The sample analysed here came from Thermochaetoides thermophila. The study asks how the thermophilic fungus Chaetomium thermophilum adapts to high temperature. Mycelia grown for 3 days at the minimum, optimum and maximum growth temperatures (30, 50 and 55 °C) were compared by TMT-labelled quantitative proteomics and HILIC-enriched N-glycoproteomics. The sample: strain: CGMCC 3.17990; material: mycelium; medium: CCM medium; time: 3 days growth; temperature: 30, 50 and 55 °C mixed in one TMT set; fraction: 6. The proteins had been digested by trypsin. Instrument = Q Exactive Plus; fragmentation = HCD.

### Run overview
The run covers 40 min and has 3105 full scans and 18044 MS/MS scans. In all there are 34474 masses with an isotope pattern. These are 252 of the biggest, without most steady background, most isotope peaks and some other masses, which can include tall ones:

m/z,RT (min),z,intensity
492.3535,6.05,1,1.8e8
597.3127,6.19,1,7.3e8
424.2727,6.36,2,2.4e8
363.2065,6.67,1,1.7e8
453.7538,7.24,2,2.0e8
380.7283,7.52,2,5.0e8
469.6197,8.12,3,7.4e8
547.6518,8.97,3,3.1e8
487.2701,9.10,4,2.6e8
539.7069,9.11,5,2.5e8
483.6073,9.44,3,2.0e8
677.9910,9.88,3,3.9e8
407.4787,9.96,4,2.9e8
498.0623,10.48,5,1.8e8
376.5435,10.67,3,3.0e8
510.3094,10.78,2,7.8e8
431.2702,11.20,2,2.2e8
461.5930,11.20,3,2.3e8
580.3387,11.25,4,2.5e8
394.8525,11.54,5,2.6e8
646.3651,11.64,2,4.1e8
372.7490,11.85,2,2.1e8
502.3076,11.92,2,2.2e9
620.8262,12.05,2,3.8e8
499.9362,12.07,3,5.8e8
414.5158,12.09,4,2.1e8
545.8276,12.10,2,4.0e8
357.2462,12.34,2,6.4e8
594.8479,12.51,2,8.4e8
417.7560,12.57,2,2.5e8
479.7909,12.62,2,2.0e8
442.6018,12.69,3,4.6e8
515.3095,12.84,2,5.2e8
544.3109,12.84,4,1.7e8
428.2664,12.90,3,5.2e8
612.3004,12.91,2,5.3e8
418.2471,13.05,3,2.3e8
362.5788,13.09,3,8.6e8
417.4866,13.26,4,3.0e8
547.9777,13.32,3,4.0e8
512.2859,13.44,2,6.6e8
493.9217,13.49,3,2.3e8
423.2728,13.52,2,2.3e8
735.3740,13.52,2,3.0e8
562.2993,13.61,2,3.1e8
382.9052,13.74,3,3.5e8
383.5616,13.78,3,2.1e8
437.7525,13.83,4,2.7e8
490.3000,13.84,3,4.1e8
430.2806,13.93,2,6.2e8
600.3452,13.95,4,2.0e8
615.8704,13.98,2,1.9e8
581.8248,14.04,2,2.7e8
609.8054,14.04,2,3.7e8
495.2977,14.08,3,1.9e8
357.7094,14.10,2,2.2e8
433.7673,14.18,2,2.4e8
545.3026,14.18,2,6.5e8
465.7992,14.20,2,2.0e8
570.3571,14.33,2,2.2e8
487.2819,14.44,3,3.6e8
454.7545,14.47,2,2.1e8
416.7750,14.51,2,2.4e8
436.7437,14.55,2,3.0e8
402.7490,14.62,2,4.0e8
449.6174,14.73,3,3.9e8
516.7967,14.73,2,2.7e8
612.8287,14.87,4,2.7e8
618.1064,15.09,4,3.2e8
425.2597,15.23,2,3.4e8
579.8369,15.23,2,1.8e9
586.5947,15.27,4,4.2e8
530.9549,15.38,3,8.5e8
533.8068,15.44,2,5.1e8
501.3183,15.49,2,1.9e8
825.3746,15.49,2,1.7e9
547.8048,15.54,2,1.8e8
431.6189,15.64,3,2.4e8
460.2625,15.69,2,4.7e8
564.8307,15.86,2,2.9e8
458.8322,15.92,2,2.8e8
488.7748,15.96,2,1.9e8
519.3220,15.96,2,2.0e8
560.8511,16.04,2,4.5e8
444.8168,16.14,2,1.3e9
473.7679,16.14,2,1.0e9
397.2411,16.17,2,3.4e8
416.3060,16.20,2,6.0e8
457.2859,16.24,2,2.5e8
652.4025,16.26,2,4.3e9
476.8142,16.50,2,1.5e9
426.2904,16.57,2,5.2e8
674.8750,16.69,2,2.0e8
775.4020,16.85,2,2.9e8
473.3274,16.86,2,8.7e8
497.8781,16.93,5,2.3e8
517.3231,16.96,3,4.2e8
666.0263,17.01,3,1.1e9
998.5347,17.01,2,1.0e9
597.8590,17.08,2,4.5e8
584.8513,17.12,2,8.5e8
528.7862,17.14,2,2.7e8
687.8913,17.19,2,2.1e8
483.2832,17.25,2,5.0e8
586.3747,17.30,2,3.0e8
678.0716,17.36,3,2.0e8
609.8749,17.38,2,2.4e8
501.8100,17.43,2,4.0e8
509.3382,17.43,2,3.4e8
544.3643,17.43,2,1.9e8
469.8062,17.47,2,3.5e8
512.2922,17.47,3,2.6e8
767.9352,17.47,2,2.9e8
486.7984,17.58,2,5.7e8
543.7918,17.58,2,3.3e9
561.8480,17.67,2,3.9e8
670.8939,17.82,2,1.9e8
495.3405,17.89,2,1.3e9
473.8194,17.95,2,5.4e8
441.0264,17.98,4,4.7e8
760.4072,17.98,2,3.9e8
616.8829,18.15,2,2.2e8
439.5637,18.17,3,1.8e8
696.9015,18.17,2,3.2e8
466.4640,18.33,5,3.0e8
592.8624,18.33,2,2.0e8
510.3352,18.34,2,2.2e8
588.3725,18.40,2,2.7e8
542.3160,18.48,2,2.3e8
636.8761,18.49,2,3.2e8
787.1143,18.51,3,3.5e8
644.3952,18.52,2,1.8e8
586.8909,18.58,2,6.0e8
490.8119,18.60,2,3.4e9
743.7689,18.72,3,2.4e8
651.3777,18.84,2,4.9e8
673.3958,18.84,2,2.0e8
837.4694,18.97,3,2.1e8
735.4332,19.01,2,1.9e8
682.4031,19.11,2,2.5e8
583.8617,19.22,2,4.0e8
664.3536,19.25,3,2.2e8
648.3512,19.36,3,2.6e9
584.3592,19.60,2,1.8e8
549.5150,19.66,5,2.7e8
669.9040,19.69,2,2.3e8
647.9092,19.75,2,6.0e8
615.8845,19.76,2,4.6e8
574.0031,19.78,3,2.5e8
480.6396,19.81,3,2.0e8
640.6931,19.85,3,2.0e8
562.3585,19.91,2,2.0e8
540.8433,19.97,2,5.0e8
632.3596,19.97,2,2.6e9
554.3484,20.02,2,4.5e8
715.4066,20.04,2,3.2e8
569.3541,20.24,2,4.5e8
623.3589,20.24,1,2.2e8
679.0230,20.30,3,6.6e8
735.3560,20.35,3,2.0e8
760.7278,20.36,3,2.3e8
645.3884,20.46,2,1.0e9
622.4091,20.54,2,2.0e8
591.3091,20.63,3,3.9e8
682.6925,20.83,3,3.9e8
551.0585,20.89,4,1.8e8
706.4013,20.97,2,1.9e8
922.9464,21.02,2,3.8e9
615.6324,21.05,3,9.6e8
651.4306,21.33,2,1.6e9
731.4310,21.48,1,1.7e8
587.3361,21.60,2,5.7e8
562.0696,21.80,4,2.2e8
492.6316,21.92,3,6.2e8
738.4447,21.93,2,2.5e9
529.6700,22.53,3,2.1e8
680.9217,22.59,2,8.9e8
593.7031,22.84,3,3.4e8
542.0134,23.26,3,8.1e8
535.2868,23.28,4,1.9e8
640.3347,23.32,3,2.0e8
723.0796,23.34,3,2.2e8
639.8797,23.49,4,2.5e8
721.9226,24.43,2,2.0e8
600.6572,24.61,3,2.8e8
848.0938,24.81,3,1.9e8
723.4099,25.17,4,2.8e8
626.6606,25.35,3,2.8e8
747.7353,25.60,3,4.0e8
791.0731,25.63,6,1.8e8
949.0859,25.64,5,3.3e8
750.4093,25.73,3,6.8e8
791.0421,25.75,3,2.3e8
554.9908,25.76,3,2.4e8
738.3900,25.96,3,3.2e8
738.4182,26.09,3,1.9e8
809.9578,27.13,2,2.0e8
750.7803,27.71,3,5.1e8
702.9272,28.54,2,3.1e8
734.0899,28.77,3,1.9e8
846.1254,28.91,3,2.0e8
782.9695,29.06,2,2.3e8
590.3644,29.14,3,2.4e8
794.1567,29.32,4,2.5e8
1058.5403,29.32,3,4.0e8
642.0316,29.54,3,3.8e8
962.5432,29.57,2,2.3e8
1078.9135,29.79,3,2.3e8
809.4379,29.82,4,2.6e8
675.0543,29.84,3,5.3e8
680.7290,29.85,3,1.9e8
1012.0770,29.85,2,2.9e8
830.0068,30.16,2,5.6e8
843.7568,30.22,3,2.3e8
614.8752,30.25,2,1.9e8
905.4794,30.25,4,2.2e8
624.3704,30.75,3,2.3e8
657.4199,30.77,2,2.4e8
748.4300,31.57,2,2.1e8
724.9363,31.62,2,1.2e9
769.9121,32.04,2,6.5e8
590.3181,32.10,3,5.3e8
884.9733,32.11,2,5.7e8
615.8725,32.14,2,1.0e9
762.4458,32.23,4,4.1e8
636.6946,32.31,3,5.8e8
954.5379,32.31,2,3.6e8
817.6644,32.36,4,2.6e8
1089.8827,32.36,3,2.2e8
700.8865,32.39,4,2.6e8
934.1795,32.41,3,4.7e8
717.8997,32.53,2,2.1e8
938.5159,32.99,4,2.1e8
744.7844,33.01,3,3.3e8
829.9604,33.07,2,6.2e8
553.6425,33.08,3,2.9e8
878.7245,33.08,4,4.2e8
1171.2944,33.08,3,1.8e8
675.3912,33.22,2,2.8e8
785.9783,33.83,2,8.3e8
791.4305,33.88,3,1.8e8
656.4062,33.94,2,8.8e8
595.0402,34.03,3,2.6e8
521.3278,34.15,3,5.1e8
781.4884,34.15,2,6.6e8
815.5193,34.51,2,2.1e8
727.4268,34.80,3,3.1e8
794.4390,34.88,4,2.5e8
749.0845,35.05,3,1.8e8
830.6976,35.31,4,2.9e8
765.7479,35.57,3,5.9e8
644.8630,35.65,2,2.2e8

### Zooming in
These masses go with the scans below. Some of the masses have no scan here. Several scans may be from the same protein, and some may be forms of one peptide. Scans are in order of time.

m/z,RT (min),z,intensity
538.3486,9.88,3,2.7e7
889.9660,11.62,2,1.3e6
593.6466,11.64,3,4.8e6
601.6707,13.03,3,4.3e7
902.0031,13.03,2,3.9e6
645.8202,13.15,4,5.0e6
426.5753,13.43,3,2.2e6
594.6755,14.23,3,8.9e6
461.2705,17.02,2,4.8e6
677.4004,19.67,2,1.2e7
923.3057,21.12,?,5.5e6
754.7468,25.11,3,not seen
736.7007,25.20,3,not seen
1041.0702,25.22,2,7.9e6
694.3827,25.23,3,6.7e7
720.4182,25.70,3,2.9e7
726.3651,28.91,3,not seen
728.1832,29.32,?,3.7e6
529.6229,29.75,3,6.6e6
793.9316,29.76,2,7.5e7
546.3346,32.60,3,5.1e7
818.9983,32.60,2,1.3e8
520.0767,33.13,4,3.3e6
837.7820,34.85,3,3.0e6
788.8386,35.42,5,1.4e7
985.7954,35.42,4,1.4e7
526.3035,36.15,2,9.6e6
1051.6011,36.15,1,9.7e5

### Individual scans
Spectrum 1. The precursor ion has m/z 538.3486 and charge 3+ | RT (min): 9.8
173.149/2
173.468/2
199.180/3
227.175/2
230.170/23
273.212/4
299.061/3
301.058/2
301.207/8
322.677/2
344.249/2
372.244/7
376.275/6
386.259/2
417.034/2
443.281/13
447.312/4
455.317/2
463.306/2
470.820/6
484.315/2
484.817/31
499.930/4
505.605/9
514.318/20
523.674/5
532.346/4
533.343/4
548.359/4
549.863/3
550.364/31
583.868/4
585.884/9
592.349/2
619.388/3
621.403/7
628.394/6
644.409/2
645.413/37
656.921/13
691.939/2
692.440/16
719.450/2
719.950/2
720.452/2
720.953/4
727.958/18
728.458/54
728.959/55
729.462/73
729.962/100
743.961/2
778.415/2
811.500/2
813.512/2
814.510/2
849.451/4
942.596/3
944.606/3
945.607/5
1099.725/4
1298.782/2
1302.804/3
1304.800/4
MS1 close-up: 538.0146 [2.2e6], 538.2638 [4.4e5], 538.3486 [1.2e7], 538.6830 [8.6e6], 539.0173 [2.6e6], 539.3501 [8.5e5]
What each peak is: whole tag at 230.170, a1 at 273.212, b1 at 301.207, a2 at 344.249, b2 at 372.244, y1 at 376.275, b3 at 443.281, y2 at 447.312, b6^2+ at 484.817, b4 at 514.318, prec-18^3+ at 532.346, b7^2+ at 533.343, y3 at 548.359, y6^2+ at 550.364, b8^2+ at 583.868, y7^2+ at 585.884, b9^2+ at 619.388, y8^2+ at 621.403, y4 at 645.413, y9^2+ at 656.921, y6 at 1099.725
Possible peptides:
1. (tmt)-AAAAPK(tmt)PTAK(tmt), firm, 99%
From: Probable lysine--tRNA ligase, cytoplasmic (CTHT_0044380, G0S934, Chaetomium thermophilum)

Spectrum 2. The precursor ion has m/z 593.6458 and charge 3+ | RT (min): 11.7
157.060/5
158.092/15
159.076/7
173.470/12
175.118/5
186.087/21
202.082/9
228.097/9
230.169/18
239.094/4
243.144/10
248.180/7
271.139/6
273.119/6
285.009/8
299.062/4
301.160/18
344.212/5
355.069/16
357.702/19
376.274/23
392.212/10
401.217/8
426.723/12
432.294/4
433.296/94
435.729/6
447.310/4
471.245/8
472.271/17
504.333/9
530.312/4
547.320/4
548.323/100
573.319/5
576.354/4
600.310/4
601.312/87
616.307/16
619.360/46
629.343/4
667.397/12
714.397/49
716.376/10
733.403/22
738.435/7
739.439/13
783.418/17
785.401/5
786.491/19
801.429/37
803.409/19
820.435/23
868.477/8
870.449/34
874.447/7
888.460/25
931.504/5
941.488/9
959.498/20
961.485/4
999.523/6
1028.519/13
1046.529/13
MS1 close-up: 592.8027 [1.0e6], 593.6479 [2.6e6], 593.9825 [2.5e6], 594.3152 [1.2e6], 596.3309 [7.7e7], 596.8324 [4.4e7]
What each peak is: NA-28 internal at 158.092, SA internal at 159.076, NA internal at 186.087, SN internal at 202.082, whole tag at 230.169, ASN internal at 273.119, b1 at 344.212, y1 at 376.274, y2 at 433.296, b2 at 472.271, y3-18 at 530.312, y3 at 548.323, a3 at 573.319, b3 at 601.312, y4 at 619.360, b4 at 714.397, y5-17 at 716.376, y5 at 733.403, b5-18 at 783.418, b5 at 801.429, y6-17 at 803.409, y6 at 820.435, b6-18 at 870.449, y7-17 at 874.447, b6 at 888.460, a7 at 931.504, b7-18 at 941.488, b7 at 959.498, y8-17 at 961.485, b8-18 at 1028.519, b8 at 1046.529
Possible peptides:
1. (tmt)-NQELSSASNADGK(tmt), firm, 99%
From: Zn(2)-C6 fungal-type domain-containing protein (CTHT_0010020, G0S0H3, Chaetomium thermophilum)

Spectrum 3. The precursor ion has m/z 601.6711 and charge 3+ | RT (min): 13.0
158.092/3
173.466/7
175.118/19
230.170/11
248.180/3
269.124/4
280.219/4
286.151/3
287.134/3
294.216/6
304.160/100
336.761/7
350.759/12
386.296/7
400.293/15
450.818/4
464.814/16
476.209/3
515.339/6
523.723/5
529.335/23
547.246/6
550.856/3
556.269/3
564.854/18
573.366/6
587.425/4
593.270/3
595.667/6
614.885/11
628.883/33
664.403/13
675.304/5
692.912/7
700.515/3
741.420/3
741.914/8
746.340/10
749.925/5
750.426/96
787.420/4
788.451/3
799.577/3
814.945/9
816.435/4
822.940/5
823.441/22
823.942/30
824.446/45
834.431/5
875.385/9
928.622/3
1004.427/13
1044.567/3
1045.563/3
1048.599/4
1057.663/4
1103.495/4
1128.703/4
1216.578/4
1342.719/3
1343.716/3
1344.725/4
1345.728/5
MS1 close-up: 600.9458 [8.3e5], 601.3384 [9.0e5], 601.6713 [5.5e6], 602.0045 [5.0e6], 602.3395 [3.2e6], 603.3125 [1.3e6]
What each peak is: y1-17 at 158.092, y1 at 175.118, whole tag at 230.170, y2-18 at 286.151, y2-17 at 287.134, b1^2+ at 294.216, y2 at 304.160, b2^2+ at 350.759, b3^2+ at 400.293, b4^2+ at 464.814, y4 at 476.209, b5^2+ at 529.335, y5 at 547.246, b6^2+ at 564.854, b1 at 587.425, prec-18^3+ at 595.667, b7^2+ at 628.883, b8^2+ at 664.403, y6 at 675.304, b9^2+ at 692.912, b2 at 700.515, b10-18^2+ at 741.420, b10-17^2+ at 741.914, y7 at 746.340, b10^2+ at 750.426, b3 at 799.577, b11^2+ at 814.945, y8 at 875.385, b4 at 928.622, y9 at 1004.427, b5 at 1057.663, y10 at 1103.495, b6 at 1128.703, y11 at 1216.578
Possible peptides:
1. (tmt)-K(tmt)LVEEAQAGDER, firm, 99%
From: Putative ribosome associated protein (CTHT_0006310, G0RYD6, Chaetomium thermophilum)

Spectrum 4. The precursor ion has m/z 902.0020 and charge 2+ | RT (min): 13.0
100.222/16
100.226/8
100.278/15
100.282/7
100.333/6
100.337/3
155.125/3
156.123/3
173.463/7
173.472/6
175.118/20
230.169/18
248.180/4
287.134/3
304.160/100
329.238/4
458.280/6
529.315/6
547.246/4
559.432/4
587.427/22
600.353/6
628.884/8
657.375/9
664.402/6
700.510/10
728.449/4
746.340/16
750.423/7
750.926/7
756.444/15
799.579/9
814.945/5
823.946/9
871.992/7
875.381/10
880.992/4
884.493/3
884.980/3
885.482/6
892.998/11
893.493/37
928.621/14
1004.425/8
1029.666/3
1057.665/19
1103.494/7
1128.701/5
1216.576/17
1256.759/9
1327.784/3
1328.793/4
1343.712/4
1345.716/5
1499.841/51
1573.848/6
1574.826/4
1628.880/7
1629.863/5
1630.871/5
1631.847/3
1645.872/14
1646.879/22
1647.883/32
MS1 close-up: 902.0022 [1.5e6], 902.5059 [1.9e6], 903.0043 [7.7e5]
The same neutral mass as scan 3, in a different charge state and at about the same time. The peaks in common include that scan's y1, y2, y5, y7, y8, y9, y10 and y11.
What each peak is: y1 at 175.118, whole tag at 230.169, y2-17 at 287.134, y2 at 304.160, y5 at 547.246, a1 at 559.432, b1 at 587.427, b7^2+ at 628.884, b8^2+ at 664.402, b2 at 700.510, y7 at 746.340, b10^2+ at 750.423, b10^2+ M+1 at 750.926, b3 at 799.579, b11^2+ at 814.945, y8 at 875.381, prec-18^2+ at 892.998, prec-17^2+ at 893.493, b4 at 928.621, y9 at 1004.425, a5 at 1029.666, b5 at 1057.665, y10 at 1103.494, b6 at 1128.701, y11 at 1216.576, b7 at 1256.759, b8 at 1327.784, b8 M+1 at 1328.793, b10 at 1499.841, b11 at 1628.880
Possible peptides:
1. (tmt)-K(tmt)LVEEAQAGDER, firm, 99%
From: Putative ribosome associated protein (CTHT_0006310, G0RYD6, Chaetomium thermophilum)

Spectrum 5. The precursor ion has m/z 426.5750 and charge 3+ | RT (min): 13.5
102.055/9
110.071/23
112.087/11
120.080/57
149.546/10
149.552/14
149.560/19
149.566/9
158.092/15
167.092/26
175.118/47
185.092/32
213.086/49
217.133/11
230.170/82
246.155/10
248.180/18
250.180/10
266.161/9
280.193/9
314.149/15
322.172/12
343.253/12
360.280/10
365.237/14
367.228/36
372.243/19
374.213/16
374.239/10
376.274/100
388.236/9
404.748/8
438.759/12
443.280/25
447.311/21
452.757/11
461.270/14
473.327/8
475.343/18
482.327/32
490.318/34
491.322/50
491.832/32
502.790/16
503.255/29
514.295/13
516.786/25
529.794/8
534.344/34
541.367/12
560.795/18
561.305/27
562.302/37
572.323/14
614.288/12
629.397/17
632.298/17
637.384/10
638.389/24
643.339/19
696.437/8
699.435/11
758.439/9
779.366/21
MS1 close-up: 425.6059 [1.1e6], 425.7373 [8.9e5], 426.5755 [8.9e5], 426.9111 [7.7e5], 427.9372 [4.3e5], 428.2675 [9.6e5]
What each peak is: imm(E) at 102.055, imm(R-17) at 112.087, imm(F) at 120.080, y1-17 at 158.092, y1 at 175.118, whole tag at 230.170, y2 at 246.155, b2^2+ at 250.180, b1 at 343.253, y3 at 374.213, b4^2+ at 388.236, b5^2+ at 452.757, b2-17 at 482.327, y4 at 503.255, b6^2+ at 516.786, y5-18 at 614.288, b3-17 at 629.397, y5 at 632.298, b4-17 at 758.439, y6 at 779.366
Possible peptides:
1. (tmt)-LRFEEQAR, firm, 99%
From: Probable lysine--tRNA ligase, cytoplasmic (CTHT_0044380, G0S934, Chaetomium thermophilum)

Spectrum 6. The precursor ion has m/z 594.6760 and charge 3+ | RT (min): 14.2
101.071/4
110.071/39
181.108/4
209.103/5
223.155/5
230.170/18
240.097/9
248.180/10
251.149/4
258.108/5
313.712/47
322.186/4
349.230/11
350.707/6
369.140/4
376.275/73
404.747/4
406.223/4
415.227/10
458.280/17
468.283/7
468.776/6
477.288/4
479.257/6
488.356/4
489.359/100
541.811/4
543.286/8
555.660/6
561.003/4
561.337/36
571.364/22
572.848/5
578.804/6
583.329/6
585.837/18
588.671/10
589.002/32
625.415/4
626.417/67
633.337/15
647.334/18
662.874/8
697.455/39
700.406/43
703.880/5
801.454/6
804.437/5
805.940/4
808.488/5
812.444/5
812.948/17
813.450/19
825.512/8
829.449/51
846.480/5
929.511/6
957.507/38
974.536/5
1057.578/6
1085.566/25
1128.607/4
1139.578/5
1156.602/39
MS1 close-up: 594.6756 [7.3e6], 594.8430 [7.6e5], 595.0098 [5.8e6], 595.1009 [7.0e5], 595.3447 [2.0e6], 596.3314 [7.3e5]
What each peak is: imm(Q) at 101.071, imm(H) at 110.071, whole tag at 230.170, EGA-18 internal at 240.097, EGA internal at 258.108, ALH internal at 322.186, y1 at 376.275, y5-17^2+ at 404.747, b2 at 458.280, y7-17^2+ at 468.776, y7^2+ at 477.288, y8^2+ at 541.811, prec-18^3+ at 588.671, prec-17^3+ at 589.002, y10^2+ at 662.874, b4 at 700.406, b11^2+ at 703.880, a5 at 801.454, y5-17 at 808.488, y5 at 825.512, b5 at 829.449, a7 at 929.511, b7 at 957.507
Possible peptides:
1. (tmt)-LDELEGALHQAK(tmt), good, 85%
2. (tmt)-LDLEEGALHQAK(tmt), speculative, 5%
The order of two neighbouring residues is in doubt.

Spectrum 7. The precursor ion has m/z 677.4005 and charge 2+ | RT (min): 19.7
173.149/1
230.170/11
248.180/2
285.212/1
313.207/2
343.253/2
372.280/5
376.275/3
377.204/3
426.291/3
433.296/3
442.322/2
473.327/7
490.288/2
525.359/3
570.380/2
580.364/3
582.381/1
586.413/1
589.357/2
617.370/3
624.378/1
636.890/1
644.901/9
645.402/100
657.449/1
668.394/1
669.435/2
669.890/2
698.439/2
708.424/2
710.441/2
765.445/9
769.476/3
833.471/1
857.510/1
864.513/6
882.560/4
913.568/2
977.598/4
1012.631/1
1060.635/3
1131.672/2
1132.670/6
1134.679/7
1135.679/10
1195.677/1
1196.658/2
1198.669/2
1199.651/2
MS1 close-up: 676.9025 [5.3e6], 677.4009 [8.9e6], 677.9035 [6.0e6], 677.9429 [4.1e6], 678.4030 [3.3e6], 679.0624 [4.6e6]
What each peak is: whole tag at 230.170, y1 at 376.275, b1 at 377.204, b2-64 at 426.291, y2 at 433.296, b2 at 490.288, b3-64 at 525.359, y3 at 580.364, b4-64 at 582.381, b3 at 589.357, prec-64^2+ at 645.402, prec-18^2+ at 668.394, y4 at 708.424, b5-64 at 710.441, y5 at 765.445, b6-64 at 857.510, y6 at 864.513, y7 at 977.598
Possible peptides:
1. (tmt)-M(ox)IVGQFGK(tmt), good, 90%
From: Probable lysine--tRNA ligase, cytoplasmic (CTHT_0044380, G0S934, Chaetomium thermophilum)

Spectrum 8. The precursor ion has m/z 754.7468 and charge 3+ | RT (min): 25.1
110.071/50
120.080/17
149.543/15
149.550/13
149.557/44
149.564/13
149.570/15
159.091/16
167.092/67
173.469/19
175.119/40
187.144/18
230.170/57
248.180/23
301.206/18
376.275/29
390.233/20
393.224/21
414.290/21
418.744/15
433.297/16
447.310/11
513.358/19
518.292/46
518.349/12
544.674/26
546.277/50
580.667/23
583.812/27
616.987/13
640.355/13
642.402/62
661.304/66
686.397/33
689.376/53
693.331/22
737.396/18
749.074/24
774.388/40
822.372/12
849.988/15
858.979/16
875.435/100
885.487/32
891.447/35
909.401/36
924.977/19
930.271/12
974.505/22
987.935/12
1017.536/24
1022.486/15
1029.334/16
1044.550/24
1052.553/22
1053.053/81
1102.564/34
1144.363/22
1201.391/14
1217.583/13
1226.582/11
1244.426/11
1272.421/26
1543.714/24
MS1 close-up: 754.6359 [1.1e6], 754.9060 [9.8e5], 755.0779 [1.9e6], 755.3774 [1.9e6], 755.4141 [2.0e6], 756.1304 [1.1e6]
What each peak is: imm(F) at 120.080, imm(W) at 159.091, y1 at 175.119, whole tag at 230.170, b1 at 301.206, b2 at 414.290, y4 at 546.277, y13^3+ at 616.987, b8^2+ at 686.397, y9^2+ at 689.376, prec-17^3+ at 749.074, b11^2+ at 858.979, b6 at 885.487, y7 at 891.447, y13^2+ at 924.977, b14^2+ at 1044.550
Possible peptides:
1. (tmt)-AIELNDK(tmt)EPTFWANR, good, 90%
From: Serine/threonine-protein phosphatase (CTHT_0028160, G0S7H5, Chaetomium thermophilum)

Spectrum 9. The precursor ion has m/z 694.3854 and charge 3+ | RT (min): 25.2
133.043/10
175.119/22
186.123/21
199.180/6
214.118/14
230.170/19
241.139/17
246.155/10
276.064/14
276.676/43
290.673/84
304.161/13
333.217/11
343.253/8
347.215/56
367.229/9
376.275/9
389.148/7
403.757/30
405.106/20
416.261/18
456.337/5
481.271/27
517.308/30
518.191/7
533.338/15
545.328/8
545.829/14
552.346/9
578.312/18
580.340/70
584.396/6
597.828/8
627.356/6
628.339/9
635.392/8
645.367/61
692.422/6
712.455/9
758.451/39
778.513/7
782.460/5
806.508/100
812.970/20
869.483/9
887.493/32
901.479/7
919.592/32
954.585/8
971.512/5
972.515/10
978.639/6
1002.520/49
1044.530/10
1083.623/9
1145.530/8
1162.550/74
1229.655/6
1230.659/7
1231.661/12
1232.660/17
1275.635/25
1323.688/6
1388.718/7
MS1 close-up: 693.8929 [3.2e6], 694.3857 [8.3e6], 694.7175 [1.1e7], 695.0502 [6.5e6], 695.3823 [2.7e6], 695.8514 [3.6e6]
What each peak is: imm(C(cam)) at 133.043, y1 at 175.119, NV-28 internal at 186.123, NV internal at 214.118, whole tag at 230.170, b2^2+ at 241.139, y2 at 246.155, C(cam)D internal at 276.064, b3^2+ at 290.673, b4^2+ at 347.215, b1 at 367.229, IC(cam)D internal at 389.148, b5^2+ at 403.757, C(cam)DE internal at 405.106, y4 at 416.261, b2 at 481.271, y5 at 517.308, IC(cam)DE internal at 518.191, a3 at 552.346, b3 at 580.340, b8^2+ at 597.828, y6-18 at 627.356, y6-17 at 628.339, y6 at 645.367, y7 at 758.451, a5 at 778.513, b5 at 806.508, y8-18 at 869.483, y8 at 887.493, b6 at 919.592, y9 at 1002.520, y10-17 at 1145.530, y10 at 1162.550, y11 at 1275.635, b9 at 1323.688, y12 at 1388.718
Possible peptides:
1. (tmt)-HNVLLIC(cam)DEIQTGIAR, firm, 99%
From: Ornithine aminotransferase (CTHT_0070940, G0SFI4, Chaetomium thermophilum)

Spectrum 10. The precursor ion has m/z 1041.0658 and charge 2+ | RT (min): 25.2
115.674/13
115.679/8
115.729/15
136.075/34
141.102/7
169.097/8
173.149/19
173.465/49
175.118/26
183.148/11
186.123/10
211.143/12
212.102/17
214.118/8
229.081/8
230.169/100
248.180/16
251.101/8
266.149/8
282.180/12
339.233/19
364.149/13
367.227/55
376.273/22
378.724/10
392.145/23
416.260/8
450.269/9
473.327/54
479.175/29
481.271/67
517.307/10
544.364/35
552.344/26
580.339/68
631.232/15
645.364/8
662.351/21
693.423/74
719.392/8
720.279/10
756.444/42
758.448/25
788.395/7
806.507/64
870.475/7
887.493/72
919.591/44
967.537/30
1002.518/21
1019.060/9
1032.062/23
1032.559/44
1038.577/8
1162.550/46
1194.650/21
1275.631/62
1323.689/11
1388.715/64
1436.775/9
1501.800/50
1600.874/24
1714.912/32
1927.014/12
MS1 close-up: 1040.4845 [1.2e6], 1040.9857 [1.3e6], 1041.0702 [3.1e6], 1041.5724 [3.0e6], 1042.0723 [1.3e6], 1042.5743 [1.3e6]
The same neutral mass as scan 9, in a different charge state and at about the same time. Recurring here: that scan's y5, y6, y7, y8, y9, y10, y11 and y12.
What each peak is: y1 at 175.118, NV-28 internal at 186.123, NV internal at 214.118, whole tag at 230.169, a1 at 339.233, b1 at 367.227, y4 at 416.260, b2 at 481.271, y5 at 517.307, a3 at 552.344, b3 at 580.339, y6 at 645.364, b9^2+ at 662.351, b4 at 693.423, y7 at 758.448, b5 at 806.507, y8 at 887.493, b6 at 919.591, y9 at 1002.518, prec-18^2+ at 1032.062, prec-17^2+ at 1032.559, y10 at 1162.550, b8 at 1194.650, y11 at 1275.631, b9 at 1323.689, y12 at 1388.715, b10 at 1436.775, y13 at 1501.800, y14 at 1600.874, y15 at 1714.912
Possible peptides:
1. (tmt)-HNVLLIC(cam)DEIQTGIAR, firm, 99%
From: Ornithine aminotransferase (CTHT_0070940, G0SFI4, Chaetomium thermophilum)

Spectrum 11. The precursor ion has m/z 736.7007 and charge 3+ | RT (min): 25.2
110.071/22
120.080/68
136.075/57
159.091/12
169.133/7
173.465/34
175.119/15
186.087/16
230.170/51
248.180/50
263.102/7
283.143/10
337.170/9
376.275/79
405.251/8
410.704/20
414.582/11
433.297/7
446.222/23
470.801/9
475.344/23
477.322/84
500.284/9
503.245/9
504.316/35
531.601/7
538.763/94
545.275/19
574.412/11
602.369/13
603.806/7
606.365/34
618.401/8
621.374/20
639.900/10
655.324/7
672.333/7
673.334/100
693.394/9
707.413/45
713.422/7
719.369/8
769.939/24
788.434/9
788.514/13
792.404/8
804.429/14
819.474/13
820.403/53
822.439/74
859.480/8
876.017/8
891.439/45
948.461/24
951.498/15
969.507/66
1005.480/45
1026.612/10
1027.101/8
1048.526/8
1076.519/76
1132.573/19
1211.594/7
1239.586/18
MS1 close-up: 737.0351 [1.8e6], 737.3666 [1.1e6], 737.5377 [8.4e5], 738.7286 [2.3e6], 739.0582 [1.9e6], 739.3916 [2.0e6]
What each peak is: imm(F) at 120.080, imm(Y) at 136.075, AN internal at 186.087, whole tag at 230.170, FD internal at 263.102, y1 at 376.275, y2 at 477.322, b3 at 545.275, y3 at 606.365, b4-18 at 655.324, b4 at 673.334, y4 at 707.413, a5 at 792.404, y5-18 at 804.429, b5 at 820.403, y5 at 822.439, b6 at 891.439, y6-18 at 951.498, y6 at 969.507, b7 at 1005.480, a8 at 1048.526, b8 at 1076.519, y7 at 1132.573, a9 at 1211.594, b9 at 1239.586
Possible peptides:
1. (tmt)-EGEQFANAYFDTETK(tmt), firm, 99%
From: homocitrate synthase (CTHT_0044760, G0S969, Chaetomium thermophilum)

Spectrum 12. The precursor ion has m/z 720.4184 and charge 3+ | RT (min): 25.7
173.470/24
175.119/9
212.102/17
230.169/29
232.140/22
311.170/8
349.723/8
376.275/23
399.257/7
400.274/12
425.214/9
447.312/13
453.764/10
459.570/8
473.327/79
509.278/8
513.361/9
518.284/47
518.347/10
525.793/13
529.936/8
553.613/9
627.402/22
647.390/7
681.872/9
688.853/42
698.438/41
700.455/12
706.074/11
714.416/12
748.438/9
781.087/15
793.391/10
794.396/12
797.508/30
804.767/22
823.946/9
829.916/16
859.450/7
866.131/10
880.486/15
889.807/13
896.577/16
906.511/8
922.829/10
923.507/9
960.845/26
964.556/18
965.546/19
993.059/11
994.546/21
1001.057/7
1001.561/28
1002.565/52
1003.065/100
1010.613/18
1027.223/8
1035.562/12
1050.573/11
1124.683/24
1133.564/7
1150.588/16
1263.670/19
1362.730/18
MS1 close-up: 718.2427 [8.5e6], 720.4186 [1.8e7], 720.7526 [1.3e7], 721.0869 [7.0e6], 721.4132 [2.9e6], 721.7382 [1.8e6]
What each peak is: y1 at 175.119, whole tag at 230.169, y2 at 232.140, b2 at 400.274, y6^2+ at 453.764, y7-18^2+ at 509.278, b3 at 513.361, y7^2+ at 518.284, b4 at 627.402, y10^2+ at 681.872, b5 at 698.438, prec-18^3+ at 714.416, b6 at 797.508, y13^2+ at 823.946, y14^2+ at 880.486, b7 at 896.577, y6 at 906.511, b14^2+ at 964.556, b15^2+ at 993.059, y7 at 1035.562, b9 at 1124.683, y8-17 at 1133.564, y8 at 1150.588, y9 at 1263.670, y10 at 1362.730
Possible peptides:
1. (tmt)-GLLNAVVIDESK(tmt)TEGR, firm, 99%
From: Ornithine aminotransferase (CTHT_0070940, G0SFI4, Chaetomium thermophilum)

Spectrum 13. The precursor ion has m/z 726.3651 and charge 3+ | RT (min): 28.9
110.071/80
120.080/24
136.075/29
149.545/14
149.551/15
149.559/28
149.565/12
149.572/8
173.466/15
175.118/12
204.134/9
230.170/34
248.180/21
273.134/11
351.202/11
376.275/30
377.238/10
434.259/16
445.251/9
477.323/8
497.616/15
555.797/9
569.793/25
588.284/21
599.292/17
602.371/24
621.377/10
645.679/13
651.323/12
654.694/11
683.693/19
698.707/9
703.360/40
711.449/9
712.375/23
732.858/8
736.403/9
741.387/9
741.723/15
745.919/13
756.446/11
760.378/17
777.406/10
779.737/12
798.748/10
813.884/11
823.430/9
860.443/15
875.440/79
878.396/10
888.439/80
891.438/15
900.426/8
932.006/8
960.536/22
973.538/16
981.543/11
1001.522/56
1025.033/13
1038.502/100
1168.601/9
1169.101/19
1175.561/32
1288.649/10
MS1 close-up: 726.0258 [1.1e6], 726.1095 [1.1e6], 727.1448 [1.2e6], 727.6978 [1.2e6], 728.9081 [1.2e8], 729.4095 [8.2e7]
What each peak is: imm(H) at 110.071, imm(F) at 120.080, imm(Y) at 136.075, y1 at 175.118, whole tag at 230.170, b1 at 377.238, b2 at 434.259, b9^2+ at 569.793, y8^2+ at 588.284, y4 at 599.292, b10^2+ at 651.323, b5 at 703.360, y5 at 712.375, b11^2+ at 732.858, b6 at 760.378, a7 at 860.443, y6 at 875.440, b7 at 888.439, y15^2+ at 900.426, b8 at 1001.522, y7 at 1038.502, y8 at 1175.561, y9 at 1288.649
Possible peptides:
1. (tmt)-FGPGDGQLHYYLFNYR selected as M+1, firm, 99%
From: Glycylpeptide N-tetradecanoyltransferase (CTHT_0018070, G0S2Q3, Chaetomium thermophilum)

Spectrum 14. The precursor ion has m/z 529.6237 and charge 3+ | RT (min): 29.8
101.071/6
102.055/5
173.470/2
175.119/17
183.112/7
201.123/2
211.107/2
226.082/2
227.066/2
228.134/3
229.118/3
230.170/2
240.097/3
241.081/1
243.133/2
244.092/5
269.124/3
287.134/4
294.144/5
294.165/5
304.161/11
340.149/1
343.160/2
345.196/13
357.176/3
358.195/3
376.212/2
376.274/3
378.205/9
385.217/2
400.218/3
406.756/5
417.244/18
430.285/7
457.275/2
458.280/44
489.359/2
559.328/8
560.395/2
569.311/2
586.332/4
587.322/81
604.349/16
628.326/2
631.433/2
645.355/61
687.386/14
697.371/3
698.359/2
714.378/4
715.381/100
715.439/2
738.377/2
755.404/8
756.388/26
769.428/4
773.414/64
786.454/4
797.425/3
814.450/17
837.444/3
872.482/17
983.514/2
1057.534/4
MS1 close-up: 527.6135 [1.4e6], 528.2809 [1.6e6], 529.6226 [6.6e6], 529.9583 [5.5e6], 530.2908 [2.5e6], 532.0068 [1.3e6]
What each peak is: imm(Q) at 101.071, imm(E) at 102.055, y1 at 175.119, DL-28 internal at 201.123, QV internal at 228.134, DL internal at 229.118, whole tag at 230.170, LE internal at 243.133, QD internal at 244.092, y2-17 at 287.134, y2 at 304.161, VQD internal at 343.160, b1 at 345.196, EQV internal at 357.176, y6-18^2+ at 378.205, y3-17 at 400.218, y3 at 417.244, a2 at 430.285, b2 at 458.280, a3 at 559.328, b3-18 at 569.311, b3 at 587.322, y5-17 at 628.326, y5 at 645.355, a4 at 687.386, b4-18 at 697.371, b4-17 at 698.359, b4 at 715.381, y6-18 at 755.404, y6-17 at 756.388, y6 at 773.414, a5 at 786.454, b5-17 at 797.425, b5 at 814.450, y7 at 872.482, y8-17 at 983.514, b7 at 1057.534
Possible peptides:
1. (tmt)-DLEQVQDLLER, firm, 99%
From: Glycylpeptide N-tetradecanoyltransferase (CTHT_0018070, G0S2Q3, Chaetomium thermophilum)

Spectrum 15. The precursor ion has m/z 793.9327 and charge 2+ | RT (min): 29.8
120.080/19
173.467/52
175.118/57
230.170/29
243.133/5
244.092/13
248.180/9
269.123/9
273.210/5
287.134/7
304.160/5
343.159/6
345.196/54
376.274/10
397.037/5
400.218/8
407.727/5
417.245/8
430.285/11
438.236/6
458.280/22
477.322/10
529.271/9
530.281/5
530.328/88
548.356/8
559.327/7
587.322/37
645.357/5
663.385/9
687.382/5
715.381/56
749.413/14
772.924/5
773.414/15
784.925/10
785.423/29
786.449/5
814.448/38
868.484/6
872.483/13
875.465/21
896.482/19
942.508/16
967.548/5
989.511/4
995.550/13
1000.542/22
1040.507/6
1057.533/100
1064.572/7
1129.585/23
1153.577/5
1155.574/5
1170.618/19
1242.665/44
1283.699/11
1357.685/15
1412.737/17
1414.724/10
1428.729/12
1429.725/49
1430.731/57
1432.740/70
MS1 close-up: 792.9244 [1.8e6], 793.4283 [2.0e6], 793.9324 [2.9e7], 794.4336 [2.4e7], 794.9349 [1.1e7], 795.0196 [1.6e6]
The same neutral mass as scan 14, at another charge and at about the same time. Shared peaks include that scan's b5, b7, y1, y2, y3, y5, y6 and y7.
What each peak is: y1 at 175.118, whole tag at 230.170, LE internal at 243.133, QD internal at 244.092, y2-17 at 287.134, y2 at 304.160, VQD internal at 343.159, b1 at 345.196, y3-17 at 400.218, y3 at 417.245, a2 at 430.285, b2 at 458.280, y4 at 530.328, a3 at 559.327, b3 at 587.322, y5 at 645.357, a4 at 687.382, b4 at 715.381, y6 at 773.414, prec-18^2+ at 784.925, prec-17^2+ at 785.423, a5 at 786.449, b5 at 814.448, y7 at 872.483, b6 at 942.508, y8 at 1000.542, b7-17 at 1040.507, b7 at 1057.533, y9 at 1129.585, b8 at 1170.618, y10 at 1242.665, b9 at 1283.699, b10 at 1412.737
Possible peptides:
1. (tmt)-DLEQVQDLLER, firm, 99%
From: Glycylpeptide N-tetradecanoyltransferase (CTHT_0018070, G0S2Q3, Chaetomium thermophilum)

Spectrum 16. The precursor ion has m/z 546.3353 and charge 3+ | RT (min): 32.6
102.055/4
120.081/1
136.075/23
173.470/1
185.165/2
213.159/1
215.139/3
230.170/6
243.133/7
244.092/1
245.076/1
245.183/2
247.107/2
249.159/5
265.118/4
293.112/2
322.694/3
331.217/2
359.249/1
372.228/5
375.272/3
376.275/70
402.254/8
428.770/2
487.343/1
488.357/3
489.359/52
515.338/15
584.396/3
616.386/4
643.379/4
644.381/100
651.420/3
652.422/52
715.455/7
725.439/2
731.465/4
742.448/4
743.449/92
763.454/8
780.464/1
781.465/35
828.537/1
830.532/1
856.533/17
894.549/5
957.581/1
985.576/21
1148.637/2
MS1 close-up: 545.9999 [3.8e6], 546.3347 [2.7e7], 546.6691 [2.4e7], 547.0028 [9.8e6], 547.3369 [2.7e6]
What each peak is: imm(E) at 102.055, imm(Y) at 136.075, VI-28 internal at 185.165, VI internal at 213.159, IE-28 internal at 215.139, whole tag at 230.170, IE internal at 243.133, y2^2+ at 245.183, EY-28 internal at 265.118, EY internal at 293.112, b1 at 331.217, y1-17 at 359.249, y1 at 376.275, b2 at 402.254, a3 at 487.343, y2 at 489.359, b3 at 515.338, a4 at 616.386, b4 at 644.381, y3 at 652.422, a5 at 715.455, b5-18 at 725.439, b5 at 743.449, y4-18 at 763.454, y4 at 781.465, a6 at 828.537, b6 at 856.533, y5 at 894.549, a7 at 957.581, b7 at 985.576, b8 at 1148.637
Possible peptides:
1. (tmt)-TAIEVIEYIK(tmt), firm, 99%
From: homocitrate synthase (CTHT_0044760, G0S969, Chaetomium thermophilum)

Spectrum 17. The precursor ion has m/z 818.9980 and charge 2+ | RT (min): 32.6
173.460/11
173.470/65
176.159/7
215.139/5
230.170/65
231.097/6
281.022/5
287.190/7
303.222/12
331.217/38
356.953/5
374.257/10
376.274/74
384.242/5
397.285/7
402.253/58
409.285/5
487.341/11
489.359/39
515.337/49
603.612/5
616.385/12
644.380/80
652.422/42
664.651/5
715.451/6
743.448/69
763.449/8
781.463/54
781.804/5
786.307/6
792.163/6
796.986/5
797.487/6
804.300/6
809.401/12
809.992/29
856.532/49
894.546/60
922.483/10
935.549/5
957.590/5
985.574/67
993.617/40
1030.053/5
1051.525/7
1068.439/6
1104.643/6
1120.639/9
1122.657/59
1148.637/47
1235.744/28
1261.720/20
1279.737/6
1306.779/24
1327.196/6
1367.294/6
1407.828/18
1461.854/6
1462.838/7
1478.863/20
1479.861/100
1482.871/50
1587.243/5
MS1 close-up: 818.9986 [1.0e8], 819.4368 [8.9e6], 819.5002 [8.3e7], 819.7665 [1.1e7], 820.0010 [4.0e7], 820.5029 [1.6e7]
Same neutral mass as scan 16, in a different charge state and at about the same time. The peaks in common include scan 16's b6, b7, b8, y1, y2, y3, y4 and y5.
What each peak is: whole tag at 230.170, a1 at 303.222, b1 at 331.217, a2 at 374.257, y1 at 376.274, b2-18 at 384.242, b2 at 402.253, a3 at 487.341, y2 at 489.359, b3 at 515.337, a4 at 616.385, b4 at 644.380, y3 at 652.422, a5 at 715.451, b5 at 743.448, y4-18 at 763.449, y4 at 781.463, prec-18^2+ at 809.992, b6 at 856.532, y5 at 894.546, b7 at 985.574, y6 at 993.617, y7-18 at 1104.643, a8 at 1120.639, y7 at 1122.657, b8 at 1148.637, y8 at 1235.744, b9 at 1261.720, y9 at 1306.779
Possible peptides:
1. (tmt)-TAIEVIEYIK(tmt), firm, 99%
From: homocitrate synthase (CTHT_0044760, G0S969, Chaetomium thermophilum)

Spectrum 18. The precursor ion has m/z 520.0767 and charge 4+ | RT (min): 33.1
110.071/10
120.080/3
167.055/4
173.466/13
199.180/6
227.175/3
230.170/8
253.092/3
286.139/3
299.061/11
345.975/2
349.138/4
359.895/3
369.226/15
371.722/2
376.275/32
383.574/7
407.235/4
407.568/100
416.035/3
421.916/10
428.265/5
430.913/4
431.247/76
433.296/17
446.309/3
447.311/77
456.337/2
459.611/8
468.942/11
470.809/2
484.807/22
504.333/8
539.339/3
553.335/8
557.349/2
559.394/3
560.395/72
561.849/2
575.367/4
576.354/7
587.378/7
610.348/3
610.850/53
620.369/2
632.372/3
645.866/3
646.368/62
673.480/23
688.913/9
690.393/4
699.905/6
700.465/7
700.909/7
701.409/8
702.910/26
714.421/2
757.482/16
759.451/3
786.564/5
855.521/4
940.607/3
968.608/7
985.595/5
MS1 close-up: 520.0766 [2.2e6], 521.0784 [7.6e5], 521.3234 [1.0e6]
What each peak is: imm(H) at 110.071, LI-28 internal at 199.180, LI internal at 227.175, whole tag at 230.170, HD internal at 253.092, b7^3+ at 369.226, b4^2+ at 371.722, y1 at 376.275, b8^3+ at 407.568, b5^2+ at 428.265, b9^3+ at 431.247, y2 at 447.311, b10^3+ at 468.942, b6^2+ at 484.807, b7^2+ at 553.335, y3 at 560.395, b8^2+ at 610.850, b9^2+ at 646.368, y4 at 673.480, b10^2+ at 702.910, b11^2+ at 759.451, y5 at 786.564, b5 at 855.521, a6 at 940.607, b6 at 968.608
Possible peptides:
1. (tmt)-RLNELIHDALILAK(tmt), firm, 99%
From: Glycylpeptide N-tetradecanoyltransferase (CTHT_0018070, G0S2Q3, Chaetomium thermophilum)

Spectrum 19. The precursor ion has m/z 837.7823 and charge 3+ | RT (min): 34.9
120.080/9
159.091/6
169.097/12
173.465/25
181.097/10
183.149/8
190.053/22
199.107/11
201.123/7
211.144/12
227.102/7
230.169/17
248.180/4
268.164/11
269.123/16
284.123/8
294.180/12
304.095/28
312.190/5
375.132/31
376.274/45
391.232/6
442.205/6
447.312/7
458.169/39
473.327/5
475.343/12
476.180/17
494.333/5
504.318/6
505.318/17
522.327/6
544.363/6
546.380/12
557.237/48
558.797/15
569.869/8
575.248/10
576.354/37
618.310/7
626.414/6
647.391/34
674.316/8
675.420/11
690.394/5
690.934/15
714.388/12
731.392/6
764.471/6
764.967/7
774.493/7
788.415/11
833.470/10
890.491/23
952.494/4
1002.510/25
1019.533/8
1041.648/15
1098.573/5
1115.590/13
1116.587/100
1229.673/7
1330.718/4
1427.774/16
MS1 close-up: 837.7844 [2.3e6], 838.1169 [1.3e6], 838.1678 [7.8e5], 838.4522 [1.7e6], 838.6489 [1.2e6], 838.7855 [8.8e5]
What each peak is: imm(W) at 159.091, PT-18 internal at 181.097, LP-28 internal at 183.149, b1 at 190.053, PT internal at 199.107, TV internal at 201.123, LP internal at 211.144, PE internal at 227.102, whole tag at 230.169, PEG internal at 284.123, LPT-18 internal at 294.180, b2 at 304.095, LPT internal at 312.190, b3 at 375.132, y1 at 376.274, b4-18 at 458.169, b4 at 476.180, y2 at 505.318, PLPTL internal at 522.327, b5-18 at 557.237, y8^2+ at 558.797, b5 at 575.248, y3 at 576.354, y4 at 647.391, b6 at 674.316, y11^2+ at 714.388, y5 at 833.470, y6 at 890.491, y7-17 at 1002.510, y7 at 1019.533, y8-18 at 1098.573, y8 at 1116.587, y9 at 1229.673, y10 at 1330.718, y11 at 1427.774
Possible peptides:
1. (ac)-M(ox)NATVVSLPLPTLPEGWAAEK(tmt), firm, 99%
From: Putative ribosome associated protein (CTHT_0006310, G0RYD6, Chaetomium thermophilum)

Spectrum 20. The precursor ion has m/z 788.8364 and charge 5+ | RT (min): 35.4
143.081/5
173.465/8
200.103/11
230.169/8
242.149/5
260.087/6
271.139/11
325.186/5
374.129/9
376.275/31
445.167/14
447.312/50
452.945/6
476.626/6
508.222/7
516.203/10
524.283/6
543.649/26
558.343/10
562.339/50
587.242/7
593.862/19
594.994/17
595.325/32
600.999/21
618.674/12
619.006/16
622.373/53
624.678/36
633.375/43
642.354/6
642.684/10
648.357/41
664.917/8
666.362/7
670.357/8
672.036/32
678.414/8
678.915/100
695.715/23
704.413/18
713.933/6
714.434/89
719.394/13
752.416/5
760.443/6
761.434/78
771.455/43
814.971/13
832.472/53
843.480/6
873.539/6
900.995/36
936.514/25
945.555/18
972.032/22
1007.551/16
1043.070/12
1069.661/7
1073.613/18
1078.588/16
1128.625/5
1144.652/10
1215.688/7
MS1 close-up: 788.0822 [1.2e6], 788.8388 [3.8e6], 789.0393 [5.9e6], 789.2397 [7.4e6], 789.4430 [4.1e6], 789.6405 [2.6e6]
What each peak is: AA internal at 143.081, AQ internal at 200.103, whole tag at 230.169, AGI internal at 242.149, SGD internal at 260.087, AQA internal at 271.139, NSGD internal at 374.129, y1 at 376.275, y2 at 447.312, b7^2+ at 558.343, y3 at 562.339, b8^2+ at 593.862, b9^2+ at 622.373, y4 at 633.375, b10^2+ at 678.915, y5 at 704.413, b11^2+ at 714.434, y6 at 761.434, b12^2+ at 771.455, b13^2+ at 814.971, y7 at 832.472, b14^2+ at 843.480, b15^2+ at 900.995, b16^2+ at 936.514, y8 at 945.555, b17^2+ at 972.032, b18^2+ at 1007.551, b19^2+ at 1043.070, y10 at 1073.613, b20^2+ at 1078.588, y11 at 1144.652, y12 at 1215.688
Possible peptides:
1. (tmt)-SK(tmt)PAATTAGIANSGDAAAAAVATVAQAAGAIAGAADAK(tmt), firm, 99%
From: Glycylpeptide N-tetradecanoyltransferase (CTHT_0018070, G0S2Q3, Chaetomium thermophilum)

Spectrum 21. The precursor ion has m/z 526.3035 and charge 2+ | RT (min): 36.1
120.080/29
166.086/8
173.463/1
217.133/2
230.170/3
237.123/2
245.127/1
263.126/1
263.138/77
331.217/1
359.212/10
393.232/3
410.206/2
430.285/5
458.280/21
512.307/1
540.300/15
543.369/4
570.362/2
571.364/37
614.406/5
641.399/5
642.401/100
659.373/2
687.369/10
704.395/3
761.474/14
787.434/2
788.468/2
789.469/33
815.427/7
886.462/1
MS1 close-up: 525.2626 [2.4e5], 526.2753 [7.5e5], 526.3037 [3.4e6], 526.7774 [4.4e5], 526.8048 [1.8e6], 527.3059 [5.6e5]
What each peak is: imm(F) at 120.080, y1 at 166.086, whole tag at 230.170, y2-18 at 245.127, y2 at 263.138, a1 at 331.217, b1 at 359.212, y3 at 410.206, a2 at 430.285, b2 at 458.280, a3 at 543.369, b3 at 571.364, a4 at 614.406, b4 at 642.401, a5 at 761.474, b5 at 789.469
Possible peptides:
1. (tmt)-EVIAFPF, firm, 99%
From: Probable lysine--tRNA ligase, cytoplasmic (CTHT_0044380, G0S934, Chaetomium thermophilum)

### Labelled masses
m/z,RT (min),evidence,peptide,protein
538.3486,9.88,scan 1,(tmt)-AAAAPK(tmt)PTAK(tmt),"Probable lysine--tRNA ligase, cytoplasmic (G0S934)"
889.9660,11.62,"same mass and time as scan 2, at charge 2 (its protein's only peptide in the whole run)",(tmt)-NQELSSASNADGK(tmt),Zn(2)-C6 fungal-type domain-containing protein (G0S0H3) (rests on one peptide)
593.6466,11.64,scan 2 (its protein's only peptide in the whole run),(tmt)-NQELSSASNADGK(tmt),Zn(2)-C6 fungal-type domain-containing protein (G0S0H3) (rests on one peptide)
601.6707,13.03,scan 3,(tmt)-K(tmt)LVEEAQAGDER,Putative ribosome associated protein (G0RYD6)
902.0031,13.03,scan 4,(tmt)-K(tmt)LVEEAQAGDER,Putative ribosome associated protein (G0RYD6)
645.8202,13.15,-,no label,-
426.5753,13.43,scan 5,(tmt)-LRFEEQAR,"Probable lysine--tRNA ligase, cytoplasmic (G0S934)"
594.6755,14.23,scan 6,(tmt)-LDELEGALHQAK(tmt),-
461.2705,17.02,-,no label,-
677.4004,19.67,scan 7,(tmt)-M(ox)IVGQFGK(tmt),"Probable lysine--tRNA ligase, cytoplasmic (G0S934)"
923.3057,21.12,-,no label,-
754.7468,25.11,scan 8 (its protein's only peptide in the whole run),(tmt)-AIELNDK(tmt)EPTFWANR,Serine/threonine-protein phosphatase (G0S7H5) (rests on one peptide)
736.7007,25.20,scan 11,(tmt)-EGEQFANAYFDTETK(tmt),homocitrate synthase (G0S969)
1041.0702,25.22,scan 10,(tmt)-HNVLLIC(cam)DEIQTGIAR,Ornithine aminotransferase (G0SFI4)
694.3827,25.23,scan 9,(tmt)-HNVLLIC(cam)DEIQTGIAR,Ornithine aminotransferase (G0SFI4)
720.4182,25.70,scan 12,(tmt)-GLLNAVVIDESK(tmt)TEGR,Ornithine aminotransferase (G0SFI4)
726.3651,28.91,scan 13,(tmt)-FGPGDGQLHYYLFNYR selected as M+1,Glycylpeptide N-tetradecanoyltransferase (G0S2Q3)
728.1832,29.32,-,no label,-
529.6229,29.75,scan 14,(tmt)-DLEQVQDLLER,Glycylpeptide N-tetradecanoyltransferase (G0S2Q3)
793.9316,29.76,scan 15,(tmt)-DLEQVQDLLER,Glycylpeptide N-tetradecanoyltransferase (G0S2Q3)
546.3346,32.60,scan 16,(tmt)-TAIEVIEYIK(tmt),homocitrate synthase (G0S969)
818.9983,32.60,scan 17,(tmt)-TAIEVIEYIK(tmt),homocitrate synthase (G0S969)
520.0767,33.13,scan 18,(tmt)-RLNELIHDALILAK(tmt),Glycylpeptide N-tetradecanoyltransferase (G0S2Q3)
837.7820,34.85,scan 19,(ac)-M(ox)NATVVSLPLPTLPEGWAAEK(tmt),Putative ribosome associated protein (G0RYD6)
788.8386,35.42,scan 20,(tmt)-SK(tmt)PAATTAGIANSGDAAAAAVATVAQAAGAIAGAADAK(tmt),Glycylpeptide N-tetradecanoyltransferase (G0S2Q3)
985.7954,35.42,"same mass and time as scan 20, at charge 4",(tmt)-SK(tmt)PAATTAGIANSGDAAAAAVATVAQAAGAIAGAADAK(tmt),Glycylpeptide N-tetradecanoyltransferase (G0S2Q3)
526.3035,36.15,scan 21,(tmt)-EVIAFPF,"Probable lysine--tRNA ligase, cytoplasmic (G0S934)"
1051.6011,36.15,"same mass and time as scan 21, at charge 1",(tmt)-EVIAFPF,"Probable lysine--tRNA ligase, cytoplasmic (G0S934)"

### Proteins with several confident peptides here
- Scans 1, 5, 7 and 21: 4 peptides of Probable lysine--tRNA ligase, cytoplasmic (CTHT_0044380, G0S934, Chaetomium thermophilum). These scans cover residues 63-72, 326-333, 527-534 and 583-589 of its 656 residues.
- Scans 3, 4 and 19: 2 peptides of Putative ribosome associated protein (CTHT_0006310, G0RYD6, Chaetomium thermophilum). These scans cover residues 1-21 and 280-291 of its 446 residues.
- Scans 9, 10 and 12: 2 peptides of Ornithine aminotransferase (CTHT_0070940, G0SFI4, Chaetomium thermophilum). These scans cover residues 253-268 and 372-387 of its 447 residues.
- Scans 11, 16 and 17: 2 peptides of homocitrate synthase (CTHT_0044760, G0S969, Chaetomium thermophilum). These scans cover residues 48-62 and 151-160 of its 437 residues.
- Scans 13, 14, 15, 18 and 20: 4 peptides of Glycylpeptide N-tetradecanoyltransferase (CTHT_0018070, G0S2Q3, Chaetomium thermophilum). These scans cover residues 60-97, 397-407, 499-512 and 536-551 of its 578 residues.